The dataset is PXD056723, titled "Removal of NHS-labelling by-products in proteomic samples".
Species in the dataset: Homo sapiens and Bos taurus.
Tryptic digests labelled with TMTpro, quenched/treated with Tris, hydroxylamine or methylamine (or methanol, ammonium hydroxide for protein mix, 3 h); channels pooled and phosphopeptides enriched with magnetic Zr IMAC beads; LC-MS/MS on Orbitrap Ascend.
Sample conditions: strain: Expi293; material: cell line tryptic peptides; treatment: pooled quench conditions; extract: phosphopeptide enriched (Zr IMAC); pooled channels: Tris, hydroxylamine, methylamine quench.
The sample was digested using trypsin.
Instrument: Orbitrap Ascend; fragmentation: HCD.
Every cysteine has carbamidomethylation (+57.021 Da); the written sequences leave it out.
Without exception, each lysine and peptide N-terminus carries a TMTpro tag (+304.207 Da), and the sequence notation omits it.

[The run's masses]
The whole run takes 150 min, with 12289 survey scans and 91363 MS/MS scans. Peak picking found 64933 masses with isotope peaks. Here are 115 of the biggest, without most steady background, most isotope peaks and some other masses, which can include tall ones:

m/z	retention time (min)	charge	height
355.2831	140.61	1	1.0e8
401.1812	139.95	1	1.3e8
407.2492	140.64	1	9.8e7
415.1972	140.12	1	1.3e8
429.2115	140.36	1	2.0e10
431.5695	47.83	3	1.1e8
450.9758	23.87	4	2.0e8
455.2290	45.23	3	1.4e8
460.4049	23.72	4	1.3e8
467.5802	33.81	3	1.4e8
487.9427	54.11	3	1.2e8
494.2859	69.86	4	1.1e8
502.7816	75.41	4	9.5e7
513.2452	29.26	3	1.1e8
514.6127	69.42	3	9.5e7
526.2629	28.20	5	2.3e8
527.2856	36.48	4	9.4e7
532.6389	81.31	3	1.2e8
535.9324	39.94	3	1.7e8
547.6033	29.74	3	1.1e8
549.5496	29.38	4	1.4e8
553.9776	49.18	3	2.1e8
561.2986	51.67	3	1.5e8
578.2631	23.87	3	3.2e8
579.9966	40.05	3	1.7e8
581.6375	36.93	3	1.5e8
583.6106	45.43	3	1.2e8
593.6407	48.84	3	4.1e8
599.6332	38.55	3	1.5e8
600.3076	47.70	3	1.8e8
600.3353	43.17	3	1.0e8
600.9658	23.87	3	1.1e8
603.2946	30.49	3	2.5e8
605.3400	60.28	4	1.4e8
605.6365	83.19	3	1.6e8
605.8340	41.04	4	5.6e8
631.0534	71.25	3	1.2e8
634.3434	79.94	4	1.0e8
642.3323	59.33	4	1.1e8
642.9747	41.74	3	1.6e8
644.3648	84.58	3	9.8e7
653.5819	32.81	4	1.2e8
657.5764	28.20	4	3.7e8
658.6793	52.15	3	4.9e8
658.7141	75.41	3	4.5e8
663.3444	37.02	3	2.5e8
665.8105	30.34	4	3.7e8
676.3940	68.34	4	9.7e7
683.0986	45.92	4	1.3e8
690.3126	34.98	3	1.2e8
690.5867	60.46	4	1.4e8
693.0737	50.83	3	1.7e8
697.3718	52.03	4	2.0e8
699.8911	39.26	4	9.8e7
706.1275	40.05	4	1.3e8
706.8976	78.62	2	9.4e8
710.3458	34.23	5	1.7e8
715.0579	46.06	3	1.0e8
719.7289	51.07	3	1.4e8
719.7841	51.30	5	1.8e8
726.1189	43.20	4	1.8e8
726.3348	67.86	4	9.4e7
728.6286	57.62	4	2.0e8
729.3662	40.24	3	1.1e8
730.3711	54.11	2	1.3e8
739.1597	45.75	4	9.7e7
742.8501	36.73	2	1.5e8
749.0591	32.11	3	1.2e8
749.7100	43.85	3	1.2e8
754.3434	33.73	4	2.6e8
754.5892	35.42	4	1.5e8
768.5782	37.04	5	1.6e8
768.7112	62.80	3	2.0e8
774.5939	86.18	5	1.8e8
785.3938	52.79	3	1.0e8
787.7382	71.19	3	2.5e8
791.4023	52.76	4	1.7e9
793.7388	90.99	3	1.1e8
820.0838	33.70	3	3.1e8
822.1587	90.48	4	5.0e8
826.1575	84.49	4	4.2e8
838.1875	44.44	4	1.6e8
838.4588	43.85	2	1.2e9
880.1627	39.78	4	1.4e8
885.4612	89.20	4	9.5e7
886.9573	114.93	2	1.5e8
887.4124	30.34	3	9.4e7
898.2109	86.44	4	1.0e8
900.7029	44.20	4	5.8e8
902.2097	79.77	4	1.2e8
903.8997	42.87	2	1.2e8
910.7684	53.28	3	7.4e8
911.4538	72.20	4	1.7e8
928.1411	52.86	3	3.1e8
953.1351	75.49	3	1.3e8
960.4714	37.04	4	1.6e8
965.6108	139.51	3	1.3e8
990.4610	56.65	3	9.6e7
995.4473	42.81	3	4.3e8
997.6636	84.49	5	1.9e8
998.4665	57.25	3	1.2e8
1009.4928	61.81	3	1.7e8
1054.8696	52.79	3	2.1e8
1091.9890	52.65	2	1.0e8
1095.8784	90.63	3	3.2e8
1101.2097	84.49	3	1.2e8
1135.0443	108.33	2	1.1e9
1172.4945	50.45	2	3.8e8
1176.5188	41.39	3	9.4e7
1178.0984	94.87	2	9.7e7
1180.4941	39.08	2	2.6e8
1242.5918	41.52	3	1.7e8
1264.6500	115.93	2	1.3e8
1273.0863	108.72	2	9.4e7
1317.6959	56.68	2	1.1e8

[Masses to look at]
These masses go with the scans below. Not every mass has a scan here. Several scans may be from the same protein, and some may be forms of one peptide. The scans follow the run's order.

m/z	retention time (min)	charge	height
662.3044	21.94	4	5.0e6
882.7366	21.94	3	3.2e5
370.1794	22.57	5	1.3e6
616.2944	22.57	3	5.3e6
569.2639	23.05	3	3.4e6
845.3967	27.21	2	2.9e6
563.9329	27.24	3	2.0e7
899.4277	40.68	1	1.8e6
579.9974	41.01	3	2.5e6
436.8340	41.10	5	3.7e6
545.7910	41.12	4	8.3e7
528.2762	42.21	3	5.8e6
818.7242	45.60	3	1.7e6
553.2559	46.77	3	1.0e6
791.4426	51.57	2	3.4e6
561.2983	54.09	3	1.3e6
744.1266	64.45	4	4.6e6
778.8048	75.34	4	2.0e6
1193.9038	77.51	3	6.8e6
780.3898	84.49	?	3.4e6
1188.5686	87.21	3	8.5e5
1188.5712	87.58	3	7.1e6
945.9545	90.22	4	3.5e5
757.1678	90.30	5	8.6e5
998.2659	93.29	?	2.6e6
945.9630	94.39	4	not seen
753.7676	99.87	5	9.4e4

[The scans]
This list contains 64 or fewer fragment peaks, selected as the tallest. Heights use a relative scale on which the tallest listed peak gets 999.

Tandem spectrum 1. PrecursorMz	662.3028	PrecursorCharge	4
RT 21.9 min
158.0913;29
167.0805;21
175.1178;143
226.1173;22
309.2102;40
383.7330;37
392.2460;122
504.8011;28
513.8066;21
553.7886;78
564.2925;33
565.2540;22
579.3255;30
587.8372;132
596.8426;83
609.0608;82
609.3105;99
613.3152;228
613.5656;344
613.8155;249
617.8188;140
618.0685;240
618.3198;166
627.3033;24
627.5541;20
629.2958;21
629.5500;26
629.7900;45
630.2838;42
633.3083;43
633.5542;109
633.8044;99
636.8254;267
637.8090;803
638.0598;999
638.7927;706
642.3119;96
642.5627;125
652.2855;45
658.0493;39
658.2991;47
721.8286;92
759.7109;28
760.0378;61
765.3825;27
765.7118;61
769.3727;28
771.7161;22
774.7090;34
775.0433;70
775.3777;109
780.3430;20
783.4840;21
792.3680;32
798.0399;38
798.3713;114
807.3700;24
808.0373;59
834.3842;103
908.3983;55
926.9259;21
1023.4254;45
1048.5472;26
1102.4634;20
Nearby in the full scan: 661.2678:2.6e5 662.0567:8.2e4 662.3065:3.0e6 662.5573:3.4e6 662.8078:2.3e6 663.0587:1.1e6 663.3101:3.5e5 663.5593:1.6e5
Candidate: RRPS(ph)PQPS(ph)PRDQQSSSSER (confidence 99%)
Annotation: y1-NH3 = 158.0913 | y1 = 175.1178 | b2++ = 309.2102 | b4-H3PO4++ = 392.2460 | b6-H3PO4++ = 504.8011 | b6++ = 553.7886 | y5 = 565.2540 | y11-H2O++ = 629.7900 | y11-NH3++ = 630.2838 | b8-H3PO4++ = 636.8254 | prec-H3PO4++++ = 637.8090 | prec-H3PO4++++ iso1 = 638.0598 | y11++ = 638.7927 | y6 = 652.2855 | prec-NH3++++ = 658.0493 | prec-NH3++++ iso1 = 658.2991 | y13-H3PO4++ = 721.8286 | y7 = 780.3430 | b4-H3PO4 = 783.4840 | y15-H3PO4++ = 834.3842 | y8 = 908.3983 | y9 = 1023.4254

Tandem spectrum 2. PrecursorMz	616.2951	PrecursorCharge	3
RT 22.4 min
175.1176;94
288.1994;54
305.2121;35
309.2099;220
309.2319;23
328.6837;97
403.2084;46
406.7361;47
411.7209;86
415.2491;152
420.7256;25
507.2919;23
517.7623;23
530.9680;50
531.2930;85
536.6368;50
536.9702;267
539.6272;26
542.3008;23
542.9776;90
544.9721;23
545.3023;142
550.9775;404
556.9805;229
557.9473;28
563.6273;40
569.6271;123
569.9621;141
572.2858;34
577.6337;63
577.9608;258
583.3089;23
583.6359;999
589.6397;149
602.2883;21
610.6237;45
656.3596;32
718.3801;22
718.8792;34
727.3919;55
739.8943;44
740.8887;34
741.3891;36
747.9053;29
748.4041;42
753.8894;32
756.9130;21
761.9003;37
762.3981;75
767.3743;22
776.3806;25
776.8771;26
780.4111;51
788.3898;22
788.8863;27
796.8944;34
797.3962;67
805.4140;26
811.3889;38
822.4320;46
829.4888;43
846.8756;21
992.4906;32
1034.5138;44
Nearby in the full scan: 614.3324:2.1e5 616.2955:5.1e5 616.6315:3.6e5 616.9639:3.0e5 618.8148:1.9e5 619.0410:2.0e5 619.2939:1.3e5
Candidate: RRET(ph)PS(ph)PRPMR (confidence 99%)
Annotation: y1 = 175.1176 | cleaved tag = 305.2121 | b2++ = 309.2099 | y5++ = 328.6837 | y3 = 403.2084 | y7-H3PO4++ = 411.7209 | b4-H3PO4++ = 415.2491 | prec-H3PO4+++ = 583.6359 | prec-NH3+++ = 610.6237 | y5 = 656.3596 | y7-H3PO4 = 822.4320 | b4-H3PO4 = 829.4888

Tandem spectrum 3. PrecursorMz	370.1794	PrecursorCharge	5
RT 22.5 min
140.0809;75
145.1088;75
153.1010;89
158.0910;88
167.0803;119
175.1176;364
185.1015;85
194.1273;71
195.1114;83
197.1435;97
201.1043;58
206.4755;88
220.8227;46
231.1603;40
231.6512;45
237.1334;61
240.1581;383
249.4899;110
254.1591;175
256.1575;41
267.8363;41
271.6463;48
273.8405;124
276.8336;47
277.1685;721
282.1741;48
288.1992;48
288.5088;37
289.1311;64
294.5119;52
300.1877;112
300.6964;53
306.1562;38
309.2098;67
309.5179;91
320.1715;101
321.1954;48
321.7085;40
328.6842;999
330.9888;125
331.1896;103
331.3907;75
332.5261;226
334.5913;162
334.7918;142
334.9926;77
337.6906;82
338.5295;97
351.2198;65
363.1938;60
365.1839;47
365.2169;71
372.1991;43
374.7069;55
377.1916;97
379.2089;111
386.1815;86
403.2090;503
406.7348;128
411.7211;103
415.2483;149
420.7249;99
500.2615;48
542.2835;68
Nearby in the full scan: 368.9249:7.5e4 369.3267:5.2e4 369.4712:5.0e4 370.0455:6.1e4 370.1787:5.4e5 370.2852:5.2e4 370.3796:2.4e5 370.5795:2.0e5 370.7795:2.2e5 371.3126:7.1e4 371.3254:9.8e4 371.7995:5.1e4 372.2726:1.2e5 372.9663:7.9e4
The same neutral mass as scan 2, in a different charge state and at about the same time. Recurring here: scan 2's b2++, y1, y3 and y5++.
Candidate: RRET(ph)PS(ph)PRPMR (confidence 99%)
Annotation: y1-NH3 = 158.0910 | y1 = 175.1176 | b2+++ = 206.4755 | b1++ = 231.1603 | b3+++ = 249.4899 | y4-NH3++ = 271.6463 | y2-NH3 = 289.1311 | b2-NH3++ = 300.6964 | y2 = 306.1562 | b2++ = 309.2098 | y5-NH3++ = 320.1715 | y5++ = 328.6842 | y6-H3PO4++ = 363.1938 | b3-NH3++ = 365.2169 | y3-NH3 = 386.1815 | y3 = 403.2090 | y7-H3PO4++ = 411.7211 | b4-H3PO4++ = 415.2483 | y4-NH3 = 542.2835

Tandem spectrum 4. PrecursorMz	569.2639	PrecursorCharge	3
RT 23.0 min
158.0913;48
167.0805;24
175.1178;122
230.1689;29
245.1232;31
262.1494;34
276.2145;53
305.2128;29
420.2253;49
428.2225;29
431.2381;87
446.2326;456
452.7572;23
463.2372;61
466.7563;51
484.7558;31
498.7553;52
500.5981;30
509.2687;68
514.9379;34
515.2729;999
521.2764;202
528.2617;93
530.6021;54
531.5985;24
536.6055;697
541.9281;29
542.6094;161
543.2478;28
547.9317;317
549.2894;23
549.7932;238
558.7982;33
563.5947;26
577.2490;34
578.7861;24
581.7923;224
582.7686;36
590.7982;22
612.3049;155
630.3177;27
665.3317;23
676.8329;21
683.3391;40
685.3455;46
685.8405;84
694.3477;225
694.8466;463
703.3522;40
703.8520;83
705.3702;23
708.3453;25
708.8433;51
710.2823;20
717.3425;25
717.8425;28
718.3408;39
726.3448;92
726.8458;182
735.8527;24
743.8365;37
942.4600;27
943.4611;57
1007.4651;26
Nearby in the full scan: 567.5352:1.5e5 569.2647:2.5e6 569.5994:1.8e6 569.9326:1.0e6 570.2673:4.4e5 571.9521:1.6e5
Candidate: M(ox)TSERAPS(ph)PSSR (confidence 99%)
Annotation: y1-NH3 = 158.0913 | y1 = 175.1178 | y2-NH3 = 245.1232 | y2 = 262.1494 | cleaved tag = 305.2128 | y8-H3PO4++ = 420.2253 | y4-H2O = 428.2225 | y4 = 446.2326 | b5++ = 463.2372 | b6++ = 498.7553 | y10-H3PO4++ = 528.2617 | prec-H3PO4+++ = 536.6055 | prec-CH4SO+++ = 547.9317 | prec-NH3+++ = 563.5947 | y10++ = 577.2490 | y11-H3PO4++ = 578.7861 | b8-H3PO4++ = 581.7923 | y6-H3PO4 = 612.3049 | b9-H3PO4++ = 630.3177 | y7-H3PO4 = 683.3391 | b4-CH4SO = 705.3702 | y6 = 710.2823 | b11-H3PO4++ = 717.3425 | b11-H3PO4++ iso1 = 717.8425 | b11-H3PO4++ iso2 = 718.3408

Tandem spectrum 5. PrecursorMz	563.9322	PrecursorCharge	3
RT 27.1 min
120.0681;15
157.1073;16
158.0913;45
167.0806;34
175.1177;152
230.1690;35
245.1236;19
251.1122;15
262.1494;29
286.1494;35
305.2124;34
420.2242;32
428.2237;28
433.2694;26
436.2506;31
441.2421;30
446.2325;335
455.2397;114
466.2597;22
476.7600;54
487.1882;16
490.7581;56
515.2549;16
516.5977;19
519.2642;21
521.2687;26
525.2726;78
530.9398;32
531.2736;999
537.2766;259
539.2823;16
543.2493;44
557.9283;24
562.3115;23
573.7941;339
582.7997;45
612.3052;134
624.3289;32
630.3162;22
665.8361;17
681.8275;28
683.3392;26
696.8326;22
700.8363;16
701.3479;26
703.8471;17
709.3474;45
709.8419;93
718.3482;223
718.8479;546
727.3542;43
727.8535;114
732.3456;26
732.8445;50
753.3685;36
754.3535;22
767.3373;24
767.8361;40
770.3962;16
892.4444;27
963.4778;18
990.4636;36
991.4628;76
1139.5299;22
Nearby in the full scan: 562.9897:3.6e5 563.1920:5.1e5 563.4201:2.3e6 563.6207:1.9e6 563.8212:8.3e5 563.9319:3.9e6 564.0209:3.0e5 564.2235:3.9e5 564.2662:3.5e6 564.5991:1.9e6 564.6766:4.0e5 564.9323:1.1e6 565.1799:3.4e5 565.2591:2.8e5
Against scan 4, this peptide measures about 16.00 Da lighter. Shared peaks include that scan's y1, y2 and y4. Shifted by that mass, divided by the ion's charge: scan 4's b5++ to 455.2397, b6++ to 490.7581.
Candidate: MTSERAPS(ph)PSSR (confidence 98%)
Annotation: y1-H2O = 157.1073 | y1-NH3 = 158.0913 | y1 = 175.1177 | y2-NH3 = 245.1236 | y2 = 262.1494 | int. ER = 286.1494 | cleaved tag = 305.2124 | y8-H3PO4++ = 420.2242 | y4-H2O = 428.2237 | b1 = 436.2506 | y4 = 446.2325 | b5++ = 455.2397 | b6++ = 490.7581 | y5-H3PO4 = 515.2549 | prec-H3PO4+++ = 531.2736 | b7++ = 539.2823 | prec-H2O+++ = 557.9283 | b8-H3PO4++ = 573.7941 | y6-H3PO4 = 612.3052 | b3 = 624.3289 | b10-H3PO4++ = 665.8361 | y7-H3PO4 = 683.3392 | b11-H3PO4++ = 709.3474 | b4 = 753.3685 | b5-NH3 = 892.4444 | b6-NH3 = 963.4778

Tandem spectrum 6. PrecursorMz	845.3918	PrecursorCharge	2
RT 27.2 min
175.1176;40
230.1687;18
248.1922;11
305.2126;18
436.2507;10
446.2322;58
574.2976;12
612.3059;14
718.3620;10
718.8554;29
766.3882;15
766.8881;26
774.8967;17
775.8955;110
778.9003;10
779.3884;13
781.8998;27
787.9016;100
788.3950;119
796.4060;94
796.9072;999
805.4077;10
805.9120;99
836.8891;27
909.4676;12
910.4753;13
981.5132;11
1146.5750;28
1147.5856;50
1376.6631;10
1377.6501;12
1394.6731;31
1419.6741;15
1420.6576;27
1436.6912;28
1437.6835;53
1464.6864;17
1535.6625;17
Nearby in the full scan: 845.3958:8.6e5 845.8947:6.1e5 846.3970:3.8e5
Same neutral mass as scan 5, in a different charge state and at about the same time. The peaks in common include that scan's b1, y1 and y4.
Candidate: MTSERAPS(ph)PSSR (confidence 85%)
Annotation: y1 = 175.1176 | cleaved tag = 305.2126 | b1 = 436.2507 | y4 = 446.2322 | y6-H3PO4 = 612.3059 | prec-H3PO4++ = 796.4060 | prec-NH3++ = 836.8891 | b5 = 909.4676 | b5 iso1 = 910.4753 | b8-H3PO4 = 1146.5750

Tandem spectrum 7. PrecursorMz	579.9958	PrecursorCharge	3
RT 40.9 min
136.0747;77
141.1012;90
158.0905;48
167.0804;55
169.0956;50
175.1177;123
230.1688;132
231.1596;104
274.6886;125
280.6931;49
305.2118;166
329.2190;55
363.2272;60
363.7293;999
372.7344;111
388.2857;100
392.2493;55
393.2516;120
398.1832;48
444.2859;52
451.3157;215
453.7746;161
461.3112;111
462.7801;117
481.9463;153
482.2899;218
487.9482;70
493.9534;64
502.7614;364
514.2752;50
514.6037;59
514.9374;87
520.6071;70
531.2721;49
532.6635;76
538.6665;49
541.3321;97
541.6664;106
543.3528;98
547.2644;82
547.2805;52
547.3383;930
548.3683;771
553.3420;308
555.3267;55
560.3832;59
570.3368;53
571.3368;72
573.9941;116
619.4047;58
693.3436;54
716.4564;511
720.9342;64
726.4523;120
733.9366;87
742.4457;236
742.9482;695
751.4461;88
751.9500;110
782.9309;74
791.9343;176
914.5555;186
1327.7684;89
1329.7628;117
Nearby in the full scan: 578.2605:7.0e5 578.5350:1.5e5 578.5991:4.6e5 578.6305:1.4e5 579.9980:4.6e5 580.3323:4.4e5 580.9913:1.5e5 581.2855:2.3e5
Candidate: RVPS(ph)PTPAPK (confidence 99%)
Annotation: int. PA-CO = 141.1012 | int. PA = 169.0956 | b1++ = 231.1596 | y2++ = 274.6886 | b2++ = 280.6931 | cleaved tag = 305.2118 | b3++ = 329.2190 | b4-H3PO4++ = 363.7293 | y1 = 451.3157 | b1 = 461.3112 | b6-H3PO4++ = 462.7801 | b6-H2O++ = 502.7614 | b2-NH3 = 543.3528 | prec-H3PO4+++ = 547.3383 | y2 = 548.3683 | b2 = 560.3832 | prec-H2O+++ = 573.9941 | y3 = 619.4047 | y4 = 716.4564 | b4-H3PO4 = 726.4523 | y6 = 914.5555

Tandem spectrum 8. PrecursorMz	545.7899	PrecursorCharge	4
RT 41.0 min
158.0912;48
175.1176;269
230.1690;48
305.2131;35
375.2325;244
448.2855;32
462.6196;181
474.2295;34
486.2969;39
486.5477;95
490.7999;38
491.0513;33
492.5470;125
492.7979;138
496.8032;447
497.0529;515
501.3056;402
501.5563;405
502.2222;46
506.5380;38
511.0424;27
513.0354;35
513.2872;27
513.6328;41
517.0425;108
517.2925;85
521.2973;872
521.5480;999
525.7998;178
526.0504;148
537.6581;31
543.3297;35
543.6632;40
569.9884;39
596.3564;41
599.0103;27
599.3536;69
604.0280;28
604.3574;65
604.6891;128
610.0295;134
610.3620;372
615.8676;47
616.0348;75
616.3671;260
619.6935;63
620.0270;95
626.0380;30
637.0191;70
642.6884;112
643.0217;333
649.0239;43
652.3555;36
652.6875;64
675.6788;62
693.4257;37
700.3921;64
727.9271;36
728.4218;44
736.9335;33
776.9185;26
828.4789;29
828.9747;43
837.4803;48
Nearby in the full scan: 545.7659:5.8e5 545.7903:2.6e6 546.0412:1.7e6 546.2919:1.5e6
Candidate: S(ph)RS(ph)PRKPIDSLR (confidence 90%)
Annotation: y1-NH3 = 158.0912 | y1 = 175.1176 | cleaved tag = 305.2131 | y3 = 375.2325 | y9+++ = 462.6196 | prec-H3PO4++++ = 521.2973 | prec-H3PO4++++ iso1 = 521.5480 | y9++ = 693.4257 | y6 = 700.3921 | y10++ = 776.9185

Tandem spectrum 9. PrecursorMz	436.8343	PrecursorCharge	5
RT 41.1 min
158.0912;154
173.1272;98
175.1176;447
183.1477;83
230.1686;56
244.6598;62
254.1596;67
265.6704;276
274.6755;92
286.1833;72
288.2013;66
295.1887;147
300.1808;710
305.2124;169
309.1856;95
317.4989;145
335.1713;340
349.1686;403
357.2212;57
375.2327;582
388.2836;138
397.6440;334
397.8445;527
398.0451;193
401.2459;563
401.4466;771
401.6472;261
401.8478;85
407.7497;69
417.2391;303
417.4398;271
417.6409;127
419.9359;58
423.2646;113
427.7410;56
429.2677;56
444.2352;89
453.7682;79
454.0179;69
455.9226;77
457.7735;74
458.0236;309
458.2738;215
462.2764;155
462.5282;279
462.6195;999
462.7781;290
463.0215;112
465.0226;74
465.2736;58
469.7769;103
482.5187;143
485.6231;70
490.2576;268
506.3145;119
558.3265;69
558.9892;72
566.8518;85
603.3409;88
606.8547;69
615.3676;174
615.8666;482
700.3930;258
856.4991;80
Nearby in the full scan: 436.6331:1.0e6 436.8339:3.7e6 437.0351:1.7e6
The same neutral mass as scan 8, at another charge and at about the same time. Recurring here: that scan's y1, y3, y6 and y9+++.
Candidate: S(ph)RS(ph)PRKPIDSLR (confidence 99%)
Annotation: y1-NH3 = 158.0912 | y1 = 175.1176 | b2-H3PO4++ = 265.6704 | y2 = 288.2013 | cleaved tag = 305.2124 | b3-H3PO4++ = 349.1686 | y3-H2O = 357.2212 | y3 = 375.2327 | prec-H3PO4^5 = 417.2391 | prec-H3PO4^5 iso1 = 417.4398 | prec-H3PO4^5 iso2 = 417.6409 | y9+++ = 462.6195 | y4 = 490.2576 | y7++ = 566.8518 | y5 = 603.3409 | y6 = 700.3930

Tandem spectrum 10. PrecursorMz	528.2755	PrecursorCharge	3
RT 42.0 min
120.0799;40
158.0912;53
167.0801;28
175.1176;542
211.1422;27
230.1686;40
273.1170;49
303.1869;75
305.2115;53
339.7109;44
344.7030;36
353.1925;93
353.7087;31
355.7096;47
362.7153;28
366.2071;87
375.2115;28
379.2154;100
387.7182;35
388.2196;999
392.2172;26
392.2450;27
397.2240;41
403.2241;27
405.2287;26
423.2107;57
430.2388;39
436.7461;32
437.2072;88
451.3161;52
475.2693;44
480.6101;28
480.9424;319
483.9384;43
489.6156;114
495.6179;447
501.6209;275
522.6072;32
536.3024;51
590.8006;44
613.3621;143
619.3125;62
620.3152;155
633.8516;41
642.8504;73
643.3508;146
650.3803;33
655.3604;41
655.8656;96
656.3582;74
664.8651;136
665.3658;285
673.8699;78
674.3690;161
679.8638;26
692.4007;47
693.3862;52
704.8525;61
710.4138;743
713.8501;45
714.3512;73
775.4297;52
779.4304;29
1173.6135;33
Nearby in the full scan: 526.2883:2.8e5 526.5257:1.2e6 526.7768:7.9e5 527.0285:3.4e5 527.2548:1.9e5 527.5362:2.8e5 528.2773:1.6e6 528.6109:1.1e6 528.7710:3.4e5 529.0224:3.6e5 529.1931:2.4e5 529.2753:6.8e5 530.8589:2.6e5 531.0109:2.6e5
Candidate: SGRTS(ph)PPLLDR (confidence 95%)
Annotation: y1-NH3 = 158.0912 | y1 = 175.1176 | int. PL = 211.1422 | y2-NH3 = 273.1170 | b3++ = 303.1869 | cleaved tag = 305.2115 | b4-H2O++ = 344.7030 | b4++ = 353.7087 | y6++ = 355.7096 | b5-H3PO4++ = 388.2196 | b1 = 392.2450 | y3 = 403.2241 | b6-H3PO4++ = 436.7461 | b5++ = 437.2072 | prec-H3PO4+++ = 495.6179 | int. PPLLD = 536.3024 | b8++ = 590.8006 | y5 = 613.3621 | b10-H3PO4++ = 655.8656 | y6-H2O = 692.4007 | y6-NH3 = 693.3862 | b10++ = 704.8525 | y6 = 710.4138 | b5-H3PO4 = 775.4297 | y7-H3PO4 = 779.4304

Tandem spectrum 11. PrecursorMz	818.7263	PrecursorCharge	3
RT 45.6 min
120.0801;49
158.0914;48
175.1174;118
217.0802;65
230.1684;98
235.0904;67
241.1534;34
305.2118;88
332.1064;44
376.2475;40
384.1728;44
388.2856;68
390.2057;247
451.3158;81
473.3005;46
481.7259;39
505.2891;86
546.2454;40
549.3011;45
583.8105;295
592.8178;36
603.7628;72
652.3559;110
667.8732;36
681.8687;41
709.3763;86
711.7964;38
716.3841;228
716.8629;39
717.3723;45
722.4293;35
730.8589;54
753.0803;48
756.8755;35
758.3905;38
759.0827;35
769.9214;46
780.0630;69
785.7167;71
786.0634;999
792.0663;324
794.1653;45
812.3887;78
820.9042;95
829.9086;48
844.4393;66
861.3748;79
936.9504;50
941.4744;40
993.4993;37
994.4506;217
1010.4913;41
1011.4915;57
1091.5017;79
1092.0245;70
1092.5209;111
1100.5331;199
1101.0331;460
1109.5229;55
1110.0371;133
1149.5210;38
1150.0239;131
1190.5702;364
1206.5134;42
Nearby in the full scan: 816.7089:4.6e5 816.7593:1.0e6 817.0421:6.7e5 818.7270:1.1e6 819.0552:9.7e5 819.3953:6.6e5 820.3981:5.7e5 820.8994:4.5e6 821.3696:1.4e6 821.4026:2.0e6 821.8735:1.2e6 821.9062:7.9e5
Candidate: PAQDQPRS(ph)PVPSAFSDQSR (confidence 90%)
Annotation: imm. F = 120.0801 | y1-NH3 = 158.0914 | y1 = 175.1174 | cleaved tag = 305.2118 | y3 = 390.2057 | b2 = 473.3005 | b7++ = 549.3011 | b8-H3PO4++ = 583.8105 | b10-H3PO4++ = 681.8687 | b4 = 716.3841 | b10++ = 730.8589 | y14-H3PO4++ = 756.8755 | prec-H3PO4+++ = 786.0634 | y15-H3PO4++ = 820.9042 | b5 = 844.4393 | y15-NH3++ = 861.3748 | y9 = 994.4506 | y11 = 1190.5702

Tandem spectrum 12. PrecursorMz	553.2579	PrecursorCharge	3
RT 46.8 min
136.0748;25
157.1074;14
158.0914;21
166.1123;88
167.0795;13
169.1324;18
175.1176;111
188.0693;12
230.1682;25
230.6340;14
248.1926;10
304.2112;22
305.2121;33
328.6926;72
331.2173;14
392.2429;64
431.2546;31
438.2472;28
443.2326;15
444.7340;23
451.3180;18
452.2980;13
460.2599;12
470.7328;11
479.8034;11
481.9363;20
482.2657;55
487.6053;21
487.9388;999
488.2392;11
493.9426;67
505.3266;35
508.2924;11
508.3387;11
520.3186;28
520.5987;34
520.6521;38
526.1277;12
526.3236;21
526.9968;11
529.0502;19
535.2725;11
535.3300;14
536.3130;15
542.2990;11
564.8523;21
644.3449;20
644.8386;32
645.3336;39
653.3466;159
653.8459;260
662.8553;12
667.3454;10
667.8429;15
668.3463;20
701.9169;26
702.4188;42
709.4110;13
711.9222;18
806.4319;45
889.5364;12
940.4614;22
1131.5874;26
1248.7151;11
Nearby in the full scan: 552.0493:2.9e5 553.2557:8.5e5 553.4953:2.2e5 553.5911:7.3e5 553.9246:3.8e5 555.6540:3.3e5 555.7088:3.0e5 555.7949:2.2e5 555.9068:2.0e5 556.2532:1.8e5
Candidate: SLS(ph)YS(ph)PVERR (confidence 85%) or SLSY(ph)S(ph)PVERR (confidence 10%)
These differ only in where the modification sits.
Annotation under the best match: imm. Y = 136.0748 | y1-H2O = 157.1074 | y1-NH3 = 158.0914 | y2++ = 166.1123 | y1 = 175.1176 | y3++ = 230.6340 | cleaved tag = 305.2121 | y5++ = 328.6926 | y2 = 331.2173 | b1 = 392.2429 | y3-NH3 = 443.2326 | y7-H3PO4++ = 444.7340 | y3 = 460.2599 | b2 = 505.3266 | prec-H3PO4+++ = 520.5987 | y4-NH3 = 542.2990

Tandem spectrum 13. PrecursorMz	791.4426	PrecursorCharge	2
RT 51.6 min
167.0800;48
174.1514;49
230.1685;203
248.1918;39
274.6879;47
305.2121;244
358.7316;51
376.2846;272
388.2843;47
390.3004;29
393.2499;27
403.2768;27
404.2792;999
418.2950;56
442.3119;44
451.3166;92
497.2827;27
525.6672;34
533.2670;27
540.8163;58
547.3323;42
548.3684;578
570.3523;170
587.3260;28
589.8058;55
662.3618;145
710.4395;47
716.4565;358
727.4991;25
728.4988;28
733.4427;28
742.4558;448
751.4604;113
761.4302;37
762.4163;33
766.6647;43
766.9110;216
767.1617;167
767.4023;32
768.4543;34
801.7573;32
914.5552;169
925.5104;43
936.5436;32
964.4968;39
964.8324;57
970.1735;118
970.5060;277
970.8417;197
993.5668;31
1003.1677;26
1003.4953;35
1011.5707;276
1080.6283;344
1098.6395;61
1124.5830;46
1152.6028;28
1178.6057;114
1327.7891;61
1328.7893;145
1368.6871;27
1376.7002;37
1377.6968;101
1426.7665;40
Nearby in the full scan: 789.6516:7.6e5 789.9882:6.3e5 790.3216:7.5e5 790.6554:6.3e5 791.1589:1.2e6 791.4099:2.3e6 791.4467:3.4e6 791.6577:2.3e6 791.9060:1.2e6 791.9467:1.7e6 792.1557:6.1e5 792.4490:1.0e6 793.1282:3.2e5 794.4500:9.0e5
Compared with scan 7, this peptide measures about 156.09 Da lighter. Shared peaks include that scan's y1, y2, y4 and y6. Shifted by that mass: that scan's b2 to 404.2792 (b1 here).
Candidate: VPS(ph)PTPAPK (confidence 99%)
Annotation: cleaved tag = 305.2121 | y4++ = 358.7316 | a1 = 376.2846 | b1 = 404.2792 | y1 = 451.3166 | y8-H3PO4++ = 540.8163 | y2 = 548.3684 | b3-H3PO4 = 570.3523 | y8++ = 589.8058 | y4 = 716.4565 | prec-H3PO4++ = 742.4558 | b5-H3PO4 = 768.4543 | y6 = 914.5552 | b7-H3PO4 = 936.5436 | y8-H3PO4 = 1080.6283 | y8 = 1178.6057

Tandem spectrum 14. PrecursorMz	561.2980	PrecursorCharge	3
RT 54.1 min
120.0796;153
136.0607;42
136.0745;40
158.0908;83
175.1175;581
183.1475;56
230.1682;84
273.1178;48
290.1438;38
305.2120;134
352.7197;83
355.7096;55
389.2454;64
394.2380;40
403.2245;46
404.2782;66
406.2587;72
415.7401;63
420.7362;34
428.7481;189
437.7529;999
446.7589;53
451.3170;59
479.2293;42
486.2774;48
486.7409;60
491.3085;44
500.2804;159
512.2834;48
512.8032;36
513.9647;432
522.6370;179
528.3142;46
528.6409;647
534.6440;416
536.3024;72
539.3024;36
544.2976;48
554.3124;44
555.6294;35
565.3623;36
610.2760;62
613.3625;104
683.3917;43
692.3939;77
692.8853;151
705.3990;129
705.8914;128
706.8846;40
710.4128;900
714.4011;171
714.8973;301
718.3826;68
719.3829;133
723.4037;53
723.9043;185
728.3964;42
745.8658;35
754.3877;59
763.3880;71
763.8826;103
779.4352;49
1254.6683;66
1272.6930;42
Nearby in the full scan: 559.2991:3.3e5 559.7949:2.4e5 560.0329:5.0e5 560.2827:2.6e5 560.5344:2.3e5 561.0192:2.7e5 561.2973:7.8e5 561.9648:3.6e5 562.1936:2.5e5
Compared with scan 10, the neutral mass is about 99.07 Da heavier. The peaks in common include scan 10's y1, y3, y5, y6 and y6++. Shifted by that mass, divided by the ion's charge: that scan's b1 to 491.3085 (b2 here), b3++ to 352.7197 (b4++ here), b5++ to 486.7409 (b6++ here), b10++ to 754.3877 (b11++ here).
Candidate: VSGRTS(ph)PPLLDR (confidence 80%) or VSGRT(ph)SPPLLDR (confidence 15%)
These differ only in where the modification sits.
Annotation under the best match: y1-NH3 = 158.0908 | y1 = 175.1175 | y2-NH3 = 273.1178 | y2 = 290.1438 | cleaved tag = 305.2120 | b4++ = 352.7197 | y6++ = 355.7096 | b5-H2O++ = 394.2380 | y3 = 403.2245 | b1 = 404.2782 | b6-H3PO4++ = 437.7529 | b7-H3PO4++ = 486.2774 | b6++ = 486.7409 | b2 = 491.3085 | prec-H3PO4+++ = 528.6409 | int. PPLLD = 536.3024 | prec-NH3+++ = 555.6294 | y5 = 613.3625 | y6-H2O = 692.3939 | b11-H3PO4++ = 705.3990 | y6 = 710.4128 | b11-NH3++ = 745.8658 | b11++ = 754.3877 | y7-H3PO4 = 779.4352

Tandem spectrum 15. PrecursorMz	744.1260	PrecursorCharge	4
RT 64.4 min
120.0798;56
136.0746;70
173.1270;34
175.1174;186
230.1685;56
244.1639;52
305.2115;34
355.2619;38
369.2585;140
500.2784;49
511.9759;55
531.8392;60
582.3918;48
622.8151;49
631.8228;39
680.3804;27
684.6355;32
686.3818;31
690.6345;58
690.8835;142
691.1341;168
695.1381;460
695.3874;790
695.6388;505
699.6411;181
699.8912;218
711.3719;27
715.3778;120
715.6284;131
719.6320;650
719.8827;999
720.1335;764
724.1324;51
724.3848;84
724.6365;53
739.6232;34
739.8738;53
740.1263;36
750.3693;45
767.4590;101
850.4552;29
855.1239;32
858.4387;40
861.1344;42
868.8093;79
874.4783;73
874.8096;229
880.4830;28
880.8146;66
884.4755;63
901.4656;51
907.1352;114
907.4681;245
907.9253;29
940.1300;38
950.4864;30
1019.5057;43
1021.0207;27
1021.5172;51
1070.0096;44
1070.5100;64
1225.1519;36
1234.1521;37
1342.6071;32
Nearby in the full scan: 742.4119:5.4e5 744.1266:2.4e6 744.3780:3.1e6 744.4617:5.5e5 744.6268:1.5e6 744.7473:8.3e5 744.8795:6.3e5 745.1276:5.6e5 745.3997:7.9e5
Candidate: KPIDSLRDS(ph)RS(ph)LSYSPVER (confidence 55%) or KPIDS(ph)LRDSRS(ph)LSYSPVER (confidence 15%) or KPIDSLRDS(ph)RSLS(ph)YSPVER (confidence 10%) or KPIDS(ph)LRDS(ph)RSLSYSPVER (confidence 5%)
These differ only in where the modification sits.
Annotation under the best match: imm. Y = 136.0746 | y1 = 175.1174 | cleaved tag = 305.2115 | b1++ = 369.2585 | y4 = 500.2784 | b8+++ = 511.9759 | b4++ = 531.8392 | prec-H3PO4++++ = 719.6320 | prec-H3PO4++++ iso1 = 719.8827 | prec-H3PO4++++ iso2 = 720.1335 | prec-H2O++++ = 739.6232 | prec-NH3++++ = 739.8738 | prec-NH3++++ iso1 = 740.1263 | y6 = 750.3693 | b8++ = 767.4590 | y8 = 950.4864 | y9-H3PO4 = 1019.5057 | y18-H3PO4++ = 1070.0096 | y18-H3PO4++ iso1 = 1070.5100 | y11-H3PO4 = 1342.6071

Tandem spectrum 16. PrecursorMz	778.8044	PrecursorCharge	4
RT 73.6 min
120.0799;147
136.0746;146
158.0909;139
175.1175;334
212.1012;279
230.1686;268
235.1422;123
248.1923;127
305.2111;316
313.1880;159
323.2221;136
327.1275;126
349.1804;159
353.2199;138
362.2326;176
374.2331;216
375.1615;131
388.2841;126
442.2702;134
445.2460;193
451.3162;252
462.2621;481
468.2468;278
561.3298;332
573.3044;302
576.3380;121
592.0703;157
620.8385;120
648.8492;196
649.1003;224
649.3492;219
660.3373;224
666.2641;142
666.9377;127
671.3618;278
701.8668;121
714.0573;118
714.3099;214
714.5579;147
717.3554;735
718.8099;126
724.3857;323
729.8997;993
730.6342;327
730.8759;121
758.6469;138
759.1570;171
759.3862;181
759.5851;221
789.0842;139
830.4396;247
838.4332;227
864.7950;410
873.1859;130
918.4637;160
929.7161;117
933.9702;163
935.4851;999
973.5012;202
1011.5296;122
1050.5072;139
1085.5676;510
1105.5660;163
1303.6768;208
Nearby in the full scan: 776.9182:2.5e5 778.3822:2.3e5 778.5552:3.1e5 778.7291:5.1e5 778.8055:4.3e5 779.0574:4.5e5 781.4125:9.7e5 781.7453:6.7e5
Candidate: no confident match

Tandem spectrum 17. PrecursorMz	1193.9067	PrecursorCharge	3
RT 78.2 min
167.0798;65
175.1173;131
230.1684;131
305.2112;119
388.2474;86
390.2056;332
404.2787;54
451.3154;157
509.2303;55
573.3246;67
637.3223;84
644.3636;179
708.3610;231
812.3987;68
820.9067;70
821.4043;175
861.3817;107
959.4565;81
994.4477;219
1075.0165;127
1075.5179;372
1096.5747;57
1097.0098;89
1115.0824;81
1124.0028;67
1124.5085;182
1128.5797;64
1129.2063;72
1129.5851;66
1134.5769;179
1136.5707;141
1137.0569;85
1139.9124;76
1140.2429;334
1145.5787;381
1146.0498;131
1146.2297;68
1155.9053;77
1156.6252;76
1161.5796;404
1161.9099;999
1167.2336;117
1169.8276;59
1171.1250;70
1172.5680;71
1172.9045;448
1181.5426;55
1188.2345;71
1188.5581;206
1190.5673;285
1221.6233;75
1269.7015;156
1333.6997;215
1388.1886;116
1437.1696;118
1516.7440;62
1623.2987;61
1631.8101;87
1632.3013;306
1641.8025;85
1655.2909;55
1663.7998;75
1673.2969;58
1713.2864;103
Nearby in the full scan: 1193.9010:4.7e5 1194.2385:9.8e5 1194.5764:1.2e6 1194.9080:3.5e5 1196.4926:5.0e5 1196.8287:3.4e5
Against scan 11, the neutral mass is about 1125.54 Da heavier. Shared peaks include that scan's y1, y3, y9 and y11.
Candidate: M(ox)GQAPSQSLLPPAQDQPRS(ph)PVPSAFSDQSR (confidence 90%)
Annotation: y1 = 175.1173 | cleaved tag = 305.2112 | y3 = 390.2056 | int. PPAQD = 509.2303 | b3-CH4SO = 573.3246 | b3 = 637.3223 | b4-CH4SO = 644.3636 | b4 = 708.3610 | y15-H3PO4++ = 820.9067 | y15-NH3++ = 861.3817 | y9 = 994.4477 | y20-H3PO4++ = 1075.0165 | y20++ = 1124.0028 | y11-H2O = 1172.5680 | prec-NH3+++ = 1188.2345 | y11 = 1190.5673 | b10-CH4SO = 1269.7015 | b10 = 1333.6997

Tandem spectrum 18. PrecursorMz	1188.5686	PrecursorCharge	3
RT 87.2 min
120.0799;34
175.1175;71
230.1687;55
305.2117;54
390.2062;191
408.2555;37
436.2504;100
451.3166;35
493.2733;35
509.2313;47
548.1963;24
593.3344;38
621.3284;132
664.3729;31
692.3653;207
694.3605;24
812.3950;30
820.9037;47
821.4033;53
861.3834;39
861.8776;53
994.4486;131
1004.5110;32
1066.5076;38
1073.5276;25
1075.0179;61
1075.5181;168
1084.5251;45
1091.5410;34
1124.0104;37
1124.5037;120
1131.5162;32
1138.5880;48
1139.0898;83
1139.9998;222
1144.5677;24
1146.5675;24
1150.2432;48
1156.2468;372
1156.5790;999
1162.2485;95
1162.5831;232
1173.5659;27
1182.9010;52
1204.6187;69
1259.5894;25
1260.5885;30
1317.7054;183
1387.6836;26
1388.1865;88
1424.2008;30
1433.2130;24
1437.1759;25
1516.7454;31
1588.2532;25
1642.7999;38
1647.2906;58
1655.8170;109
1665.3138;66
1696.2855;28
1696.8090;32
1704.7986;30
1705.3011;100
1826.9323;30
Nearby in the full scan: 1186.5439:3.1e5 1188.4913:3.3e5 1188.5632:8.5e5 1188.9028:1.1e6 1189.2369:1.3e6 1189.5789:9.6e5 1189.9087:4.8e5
Relative to scan 17, the neutral mass is about 16.01 Da lighter. Shared peaks include that scan's y1, y3, y9 and y20++. Shifted by that mass: scan 17's b10 to 1317.7054.
Candidate: MGQAPSQSLLPPAQDQPRS(ph)PVPSAFSDQSR (confidence 90%)
Annotation: imm. F = 120.0799 | y1 = 175.1175 | cleaved tag = 305.2117 | y3 = 390.2062 | a1 = 408.2555 | b1 = 436.2504 | b2 = 493.2733 | int. PPAQD = 509.2313 | a3 = 593.3344 | b3 = 621.3284 | a4 = 664.3729 | b4 = 692.3653 | y15-H3PO4++ = 820.9037 | y15-H3PO4++ iso1 = 821.4033 | y15-NH3++ = 861.3834 | y15-NH3++ iso1 = 861.8776 | y9 = 994.4486 | b7 = 1004.5110 | b8-H2O = 1073.5276 | y20-H3PO4++ = 1075.0179 | y10-H2O = 1075.5181 | b8 = 1091.5410 | y20++ = 1124.0104 | b19-H3PO4++ = 1138.5880 | b19-H3PO4++ iso1 = 1139.0898 | prec-NH3+++ = 1182.9010 | b9 = 1204.6187 | y12-H3PO4 = 1259.5894 | y12-H3PO4 iso1 = 1260.5885 | b10 = 1317.7054 | y26-H3PO4++ = 1387.6836

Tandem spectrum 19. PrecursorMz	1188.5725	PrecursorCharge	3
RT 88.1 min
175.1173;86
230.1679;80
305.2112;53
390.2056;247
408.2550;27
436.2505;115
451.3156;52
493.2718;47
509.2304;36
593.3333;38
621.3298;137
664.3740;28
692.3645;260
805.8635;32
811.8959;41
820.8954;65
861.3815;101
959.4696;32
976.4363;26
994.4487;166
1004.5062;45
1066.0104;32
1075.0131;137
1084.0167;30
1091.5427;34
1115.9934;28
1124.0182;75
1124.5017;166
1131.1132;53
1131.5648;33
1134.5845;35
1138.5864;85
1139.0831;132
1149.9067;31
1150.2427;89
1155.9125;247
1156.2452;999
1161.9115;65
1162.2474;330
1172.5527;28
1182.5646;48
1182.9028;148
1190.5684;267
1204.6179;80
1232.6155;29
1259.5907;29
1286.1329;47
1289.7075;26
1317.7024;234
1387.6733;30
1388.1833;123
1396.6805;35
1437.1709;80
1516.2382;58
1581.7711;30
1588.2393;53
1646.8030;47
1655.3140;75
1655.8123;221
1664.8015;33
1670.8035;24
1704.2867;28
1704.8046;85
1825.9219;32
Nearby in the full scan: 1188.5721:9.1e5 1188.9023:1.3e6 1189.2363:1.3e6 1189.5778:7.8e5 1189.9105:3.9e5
Same precursor as scan 18. Recurring here: scan 18's b4, b7, b8, b9, b10, y1, y3 and y9.
Candidate: MGQAPSQSLLPPAQDQPRS(ph)PVPSAFSDQSR (confidence 99%)
Annotation: y1 = 175.1173 | cleaved tag = 305.2112 | y3 = 390.2056 | a1 = 408.2550 | b1 = 436.2505 | b2 = 493.2718 | int. PPAQD = 509.2304 | a3 = 593.3333 | b3 = 621.3298 | a4 = 664.3740 | b4 = 692.3645 | y14++ = 805.8635 | y15-H3PO4++ = 820.8954 | y15-NH3++ = 861.3815 | y9-H2O = 976.4363 | y9 = 994.4487 | b7 = 1004.5062 | y20-H3PO4++ = 1075.0131 | b8 = 1091.5427 | y21-H3PO4++ = 1131.5648 | b19-H3PO4++ = 1138.5864 | b19-H3PO4++ iso1 = 1139.0831 | prec-H3PO4+++ = 1155.9125 | y11-H2O = 1172.5527 | prec-H2O+++ = 1182.5646 | prec-NH3+++ = 1182.9028 | y11 = 1190.5684 | b9 = 1204.6179 | y12-H3PO4 = 1259.5907 | a10 = 1289.7075 | b10 = 1317.7024 | y26-H3PO4++ = 1387.6733 | b15 = 1825.9219

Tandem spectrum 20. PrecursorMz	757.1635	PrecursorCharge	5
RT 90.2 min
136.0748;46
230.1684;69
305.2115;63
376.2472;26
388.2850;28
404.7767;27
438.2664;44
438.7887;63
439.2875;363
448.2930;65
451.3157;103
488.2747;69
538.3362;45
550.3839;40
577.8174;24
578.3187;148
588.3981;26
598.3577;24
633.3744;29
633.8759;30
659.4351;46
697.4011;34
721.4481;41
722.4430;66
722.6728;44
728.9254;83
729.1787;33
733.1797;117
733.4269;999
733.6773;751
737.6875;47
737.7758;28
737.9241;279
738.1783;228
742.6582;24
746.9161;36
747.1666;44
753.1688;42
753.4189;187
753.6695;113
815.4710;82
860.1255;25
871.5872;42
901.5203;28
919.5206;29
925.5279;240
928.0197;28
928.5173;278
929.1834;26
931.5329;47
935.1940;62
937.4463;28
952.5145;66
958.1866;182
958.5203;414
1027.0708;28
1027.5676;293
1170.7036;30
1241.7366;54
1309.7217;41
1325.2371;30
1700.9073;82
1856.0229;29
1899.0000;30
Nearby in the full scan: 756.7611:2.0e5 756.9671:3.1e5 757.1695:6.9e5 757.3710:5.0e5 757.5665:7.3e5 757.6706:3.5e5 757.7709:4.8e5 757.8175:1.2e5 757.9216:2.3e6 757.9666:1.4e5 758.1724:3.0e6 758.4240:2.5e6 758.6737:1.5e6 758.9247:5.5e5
Candidate: LGLAVIHGEAQCTELDM(ox)DDGRHS(ph)PPMVK via the M+1 peak (confidence 70%) or LGLAVIHGEAQCT(ph)ELDM(ox)DDGRHSPPMVK via the M+1 peak (confidence 10%)
These differ only in where the modification sits.
Annotation under the best match: cleaved tag = 305.2115 | y5++ = 438.2664 | y1 = 451.3157 | y2 = 550.3839 | b3 = 588.3981 | b10++ = 633.3744 | b10++ iso1 = 633.8759 | b4 = 659.4351 | b11++ = 697.4011 | b6 = 871.5872

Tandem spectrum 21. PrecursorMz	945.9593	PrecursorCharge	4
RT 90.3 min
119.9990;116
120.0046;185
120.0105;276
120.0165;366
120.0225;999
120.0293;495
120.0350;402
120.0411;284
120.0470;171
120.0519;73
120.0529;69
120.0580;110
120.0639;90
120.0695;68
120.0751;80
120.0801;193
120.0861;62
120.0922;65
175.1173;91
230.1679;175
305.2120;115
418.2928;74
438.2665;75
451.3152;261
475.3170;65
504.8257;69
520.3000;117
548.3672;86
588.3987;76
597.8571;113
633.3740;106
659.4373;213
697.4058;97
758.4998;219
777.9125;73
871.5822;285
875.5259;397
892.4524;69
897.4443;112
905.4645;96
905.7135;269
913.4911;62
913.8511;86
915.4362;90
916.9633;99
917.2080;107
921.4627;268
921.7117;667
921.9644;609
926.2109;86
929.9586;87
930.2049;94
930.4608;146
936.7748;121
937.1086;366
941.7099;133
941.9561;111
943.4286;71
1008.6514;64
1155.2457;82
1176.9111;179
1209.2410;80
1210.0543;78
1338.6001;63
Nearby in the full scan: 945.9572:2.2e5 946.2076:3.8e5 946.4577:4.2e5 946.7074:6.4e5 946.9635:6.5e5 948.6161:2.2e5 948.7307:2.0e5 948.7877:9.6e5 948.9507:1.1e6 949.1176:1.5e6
Candidate: LGLAVIHGEAQCTELDM(ox)DDGRHS(ph)PPMVK (confidence 75%) or LGLAVIHGEAQCT(ph)ELDM(ox)DDGRHSPPMVK (confidence 10%)
These differ only in where the modification sits.
Annotation under the best match: cleaved tag = 305.2120 | b1 = 418.2928 | y5++ = 438.2665 | y1 = 451.3152 | b2 = 475.3170 | b7++ = 504.8257 | b3 = 588.3987 | b9++ = 597.8571 | b10++ = 633.3740 | b4 = 659.4373 | b11++ = 697.4058 | b5 = 758.4998 | b6 = 871.5822 | y5 = 875.5259 | b14++ = 892.4524 | prec-H3PO4++++ = 921.4627 | prec-H3PO4++++ iso1 = 921.7117 | prec-H3PO4++++ iso2 = 921.9644 | prec-CH4SO++++ = 929.9586 | prec-CH4SO++++ iso1 = 930.2049 | prec-CH4SO++++ iso2 = 930.4608 | prec-NH3++++ = 941.7099 | prec-NH3++++ iso1 = 941.9561 | b7 = 1008.6514

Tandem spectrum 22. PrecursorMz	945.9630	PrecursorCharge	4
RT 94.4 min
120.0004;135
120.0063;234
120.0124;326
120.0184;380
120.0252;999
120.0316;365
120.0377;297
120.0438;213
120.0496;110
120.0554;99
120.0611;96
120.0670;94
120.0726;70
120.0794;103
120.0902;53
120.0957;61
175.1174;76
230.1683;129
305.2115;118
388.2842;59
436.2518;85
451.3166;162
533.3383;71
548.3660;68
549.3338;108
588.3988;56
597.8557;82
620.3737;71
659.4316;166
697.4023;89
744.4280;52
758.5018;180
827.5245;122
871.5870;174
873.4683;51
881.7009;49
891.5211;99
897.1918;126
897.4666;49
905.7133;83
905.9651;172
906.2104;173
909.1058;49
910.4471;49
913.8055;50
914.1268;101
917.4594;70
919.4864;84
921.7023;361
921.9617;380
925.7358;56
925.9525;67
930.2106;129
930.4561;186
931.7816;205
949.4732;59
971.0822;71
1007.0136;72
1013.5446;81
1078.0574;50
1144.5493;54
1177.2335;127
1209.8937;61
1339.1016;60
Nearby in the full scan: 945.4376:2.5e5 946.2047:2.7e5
Candidate: LGLAVIHGEAQCTELDMDDGRHS(ph)PPM(ox)VK (confidence 75%) or LGLAVIHGEAQCT(ph)ELDMDDGRHSPPM(ox)VK (confidence 15%)
These differ only in where the modification sits.
Annotation under the best match: cleaved tag = 305.2115 | y1 = 451.3166 | b8++ = 533.3383 | b3 = 588.3988 | b9++ = 597.8557 | b4 = 659.4316 | b11++ = 697.4023 | b5 = 758.5018 | y5-CH4SO = 827.5245 | b6 = 871.5870 | y5 = 891.5211

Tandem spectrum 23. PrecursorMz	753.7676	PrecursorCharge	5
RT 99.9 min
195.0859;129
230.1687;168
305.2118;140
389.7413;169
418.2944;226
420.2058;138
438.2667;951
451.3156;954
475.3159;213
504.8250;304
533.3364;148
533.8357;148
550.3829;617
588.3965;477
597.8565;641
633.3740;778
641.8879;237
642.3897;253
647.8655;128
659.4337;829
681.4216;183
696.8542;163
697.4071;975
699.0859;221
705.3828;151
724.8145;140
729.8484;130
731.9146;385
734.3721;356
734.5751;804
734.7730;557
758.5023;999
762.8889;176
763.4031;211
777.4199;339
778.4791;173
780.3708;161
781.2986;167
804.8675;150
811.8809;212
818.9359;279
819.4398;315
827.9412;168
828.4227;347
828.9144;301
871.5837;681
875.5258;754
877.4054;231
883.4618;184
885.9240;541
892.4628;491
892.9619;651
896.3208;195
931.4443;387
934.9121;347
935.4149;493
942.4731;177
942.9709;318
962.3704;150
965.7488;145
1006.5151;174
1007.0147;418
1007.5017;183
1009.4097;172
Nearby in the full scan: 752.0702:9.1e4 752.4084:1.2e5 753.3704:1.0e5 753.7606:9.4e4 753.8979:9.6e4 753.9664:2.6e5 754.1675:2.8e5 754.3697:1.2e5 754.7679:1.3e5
Candidate: LGLAVIHGEAQCTELDMDDGRHS(ph)PPMVK (confidence 99%)
Annotation: int. HG = 195.0859 | cleaved tag = 305.2118 | y4++ = 389.7413 | b1 = 418.2944 | y5++ = 438.2667 | y1 = 451.3156 | b2 = 475.3159 | b7++ = 504.8250 | b8++ = 533.3364 | b8++ iso1 = 533.8357 | y2 = 550.3829 | b3 = 588.3965 | b9++ = 597.8565 | b10++ = 633.3740 | y9-H3PO4++ = 647.8655 | b4 = 659.4337 | y3 = 681.4216 | y9++ = 696.8542 | b11++ = 697.4071 | y10-H3PO4++ = 705.3828 | b5 = 758.5023 | y11-H3PO4++ = 762.8889 | b12++ = 777.4199 | y4 = 778.4791 | y11++ = 811.8809 | b13-H2O++ = 818.9359 | b13-H2O++ iso1 = 819.4398 | b13++ = 827.9412 | b6 = 871.5837 | y5 = 875.5258 | y12++ = 877.4054 | b14-H2O++ = 883.4618 | y13-H3PO4++ = 885.9240 | b14++ = 892.4628 | b14++ iso1 = 892.9619 | y13++ = 934.9121 | y13++ iso1 = 935.4149 | y14-H3PO4++ = 942.4731 | y14-H3PO4++ iso1 = 942.9709 | b16++ = 1006.5151

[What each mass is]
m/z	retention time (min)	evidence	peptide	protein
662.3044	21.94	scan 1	RRPS(ph)PQPS(ph)PRDQQSSSSER	SRRM2
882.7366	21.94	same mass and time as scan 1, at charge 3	RRPS(ph)PQPS(ph)PRDQQSSSSER	SRRM2
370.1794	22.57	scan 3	RRET(ph)PS(ph)PRPMR	SRRM2
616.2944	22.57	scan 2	RRET(ph)PS(ph)PRPMR	SRRM2
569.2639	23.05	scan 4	M(ox)TSERAPS(ph)PSSR	SRRM2
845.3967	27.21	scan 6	MTSERAPS(ph)PSSR	SRRM2
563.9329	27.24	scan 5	MTSERAPS(ph)PSSR	SRRM2
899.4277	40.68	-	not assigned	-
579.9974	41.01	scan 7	RVPS(ph)PTPAPK	SRRM2
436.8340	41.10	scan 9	S(ph)RS(ph)PRKPIDSLR	SRRM2
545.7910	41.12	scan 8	S(ph)RS(ph)PRKPIDSLR	SRRM2
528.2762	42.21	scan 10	SGRTS(ph)PPLLDR	SRRM2
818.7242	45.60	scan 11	PAQDQPRS(ph)PVPSAFSDQSR	SRRM2
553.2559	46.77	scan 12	SLS(ph)YS(ph)PVERR (site uncertain)	SRRM2
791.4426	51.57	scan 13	VPS(ph)PTPAPK	SRRM2
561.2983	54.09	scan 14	VSGRTS(ph)PPLLDR (site uncertain)	SRRM2
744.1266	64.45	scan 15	KPIDSLRDS(ph)RS(ph)LSYSPVER (site uncertain)	SRRM2
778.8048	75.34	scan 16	not assigned	-
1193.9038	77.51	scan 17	M(ox)GQAPSQSLLPPAQDQPRS(ph)PVPSAFSDQSR	SRRM2
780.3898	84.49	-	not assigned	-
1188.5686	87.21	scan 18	MGQAPSQSLLPPAQDQPRS(ph)PVPSAFSDQSR	SRRM2
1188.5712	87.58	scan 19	MGQAPSQSLLPPAQDQPRS(ph)PVPSAFSDQSR	SRRM2
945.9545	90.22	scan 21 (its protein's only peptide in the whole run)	LGLAVIHGEAQCTELDM(ox)DDGRHS(ph)PPMVK (site uncertain)	PRPSAP1 (rests on one peptide)
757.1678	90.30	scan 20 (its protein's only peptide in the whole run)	LGLAVIHGEAQCTELDM(ox)DDGRHS(ph)PPMVK via the M+1 peak (uncertain)	PRPSAP1, if the peptide is right (rests on one peptide)
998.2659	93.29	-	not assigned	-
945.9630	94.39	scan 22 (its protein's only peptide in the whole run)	LGLAVIHGEAQCTELDMDDGRHS(ph)PPM(ox)VK (site uncertain)	PRPSAP1 (rests on one peptide)
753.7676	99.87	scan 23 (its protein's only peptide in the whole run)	LGLAVIHGEAQCTELDMDDGRHS(ph)PPMVK	PRPSAP1 (rests on one peptide)

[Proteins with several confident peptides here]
- Scans 1, 2, 3, 4, 5, 6, 7, 8, 9, 10, 11, 12, 13, 14, 15, 17, 18 and 19: 12 peptides of Serine/arginine repetitive matrix protein 2 (SRRM2, Q9UQ35). These scans cover residues 2393-2404, 2419-2460, 2578-2587, 2675-2717 and 2735-2745 of its 2752 residues.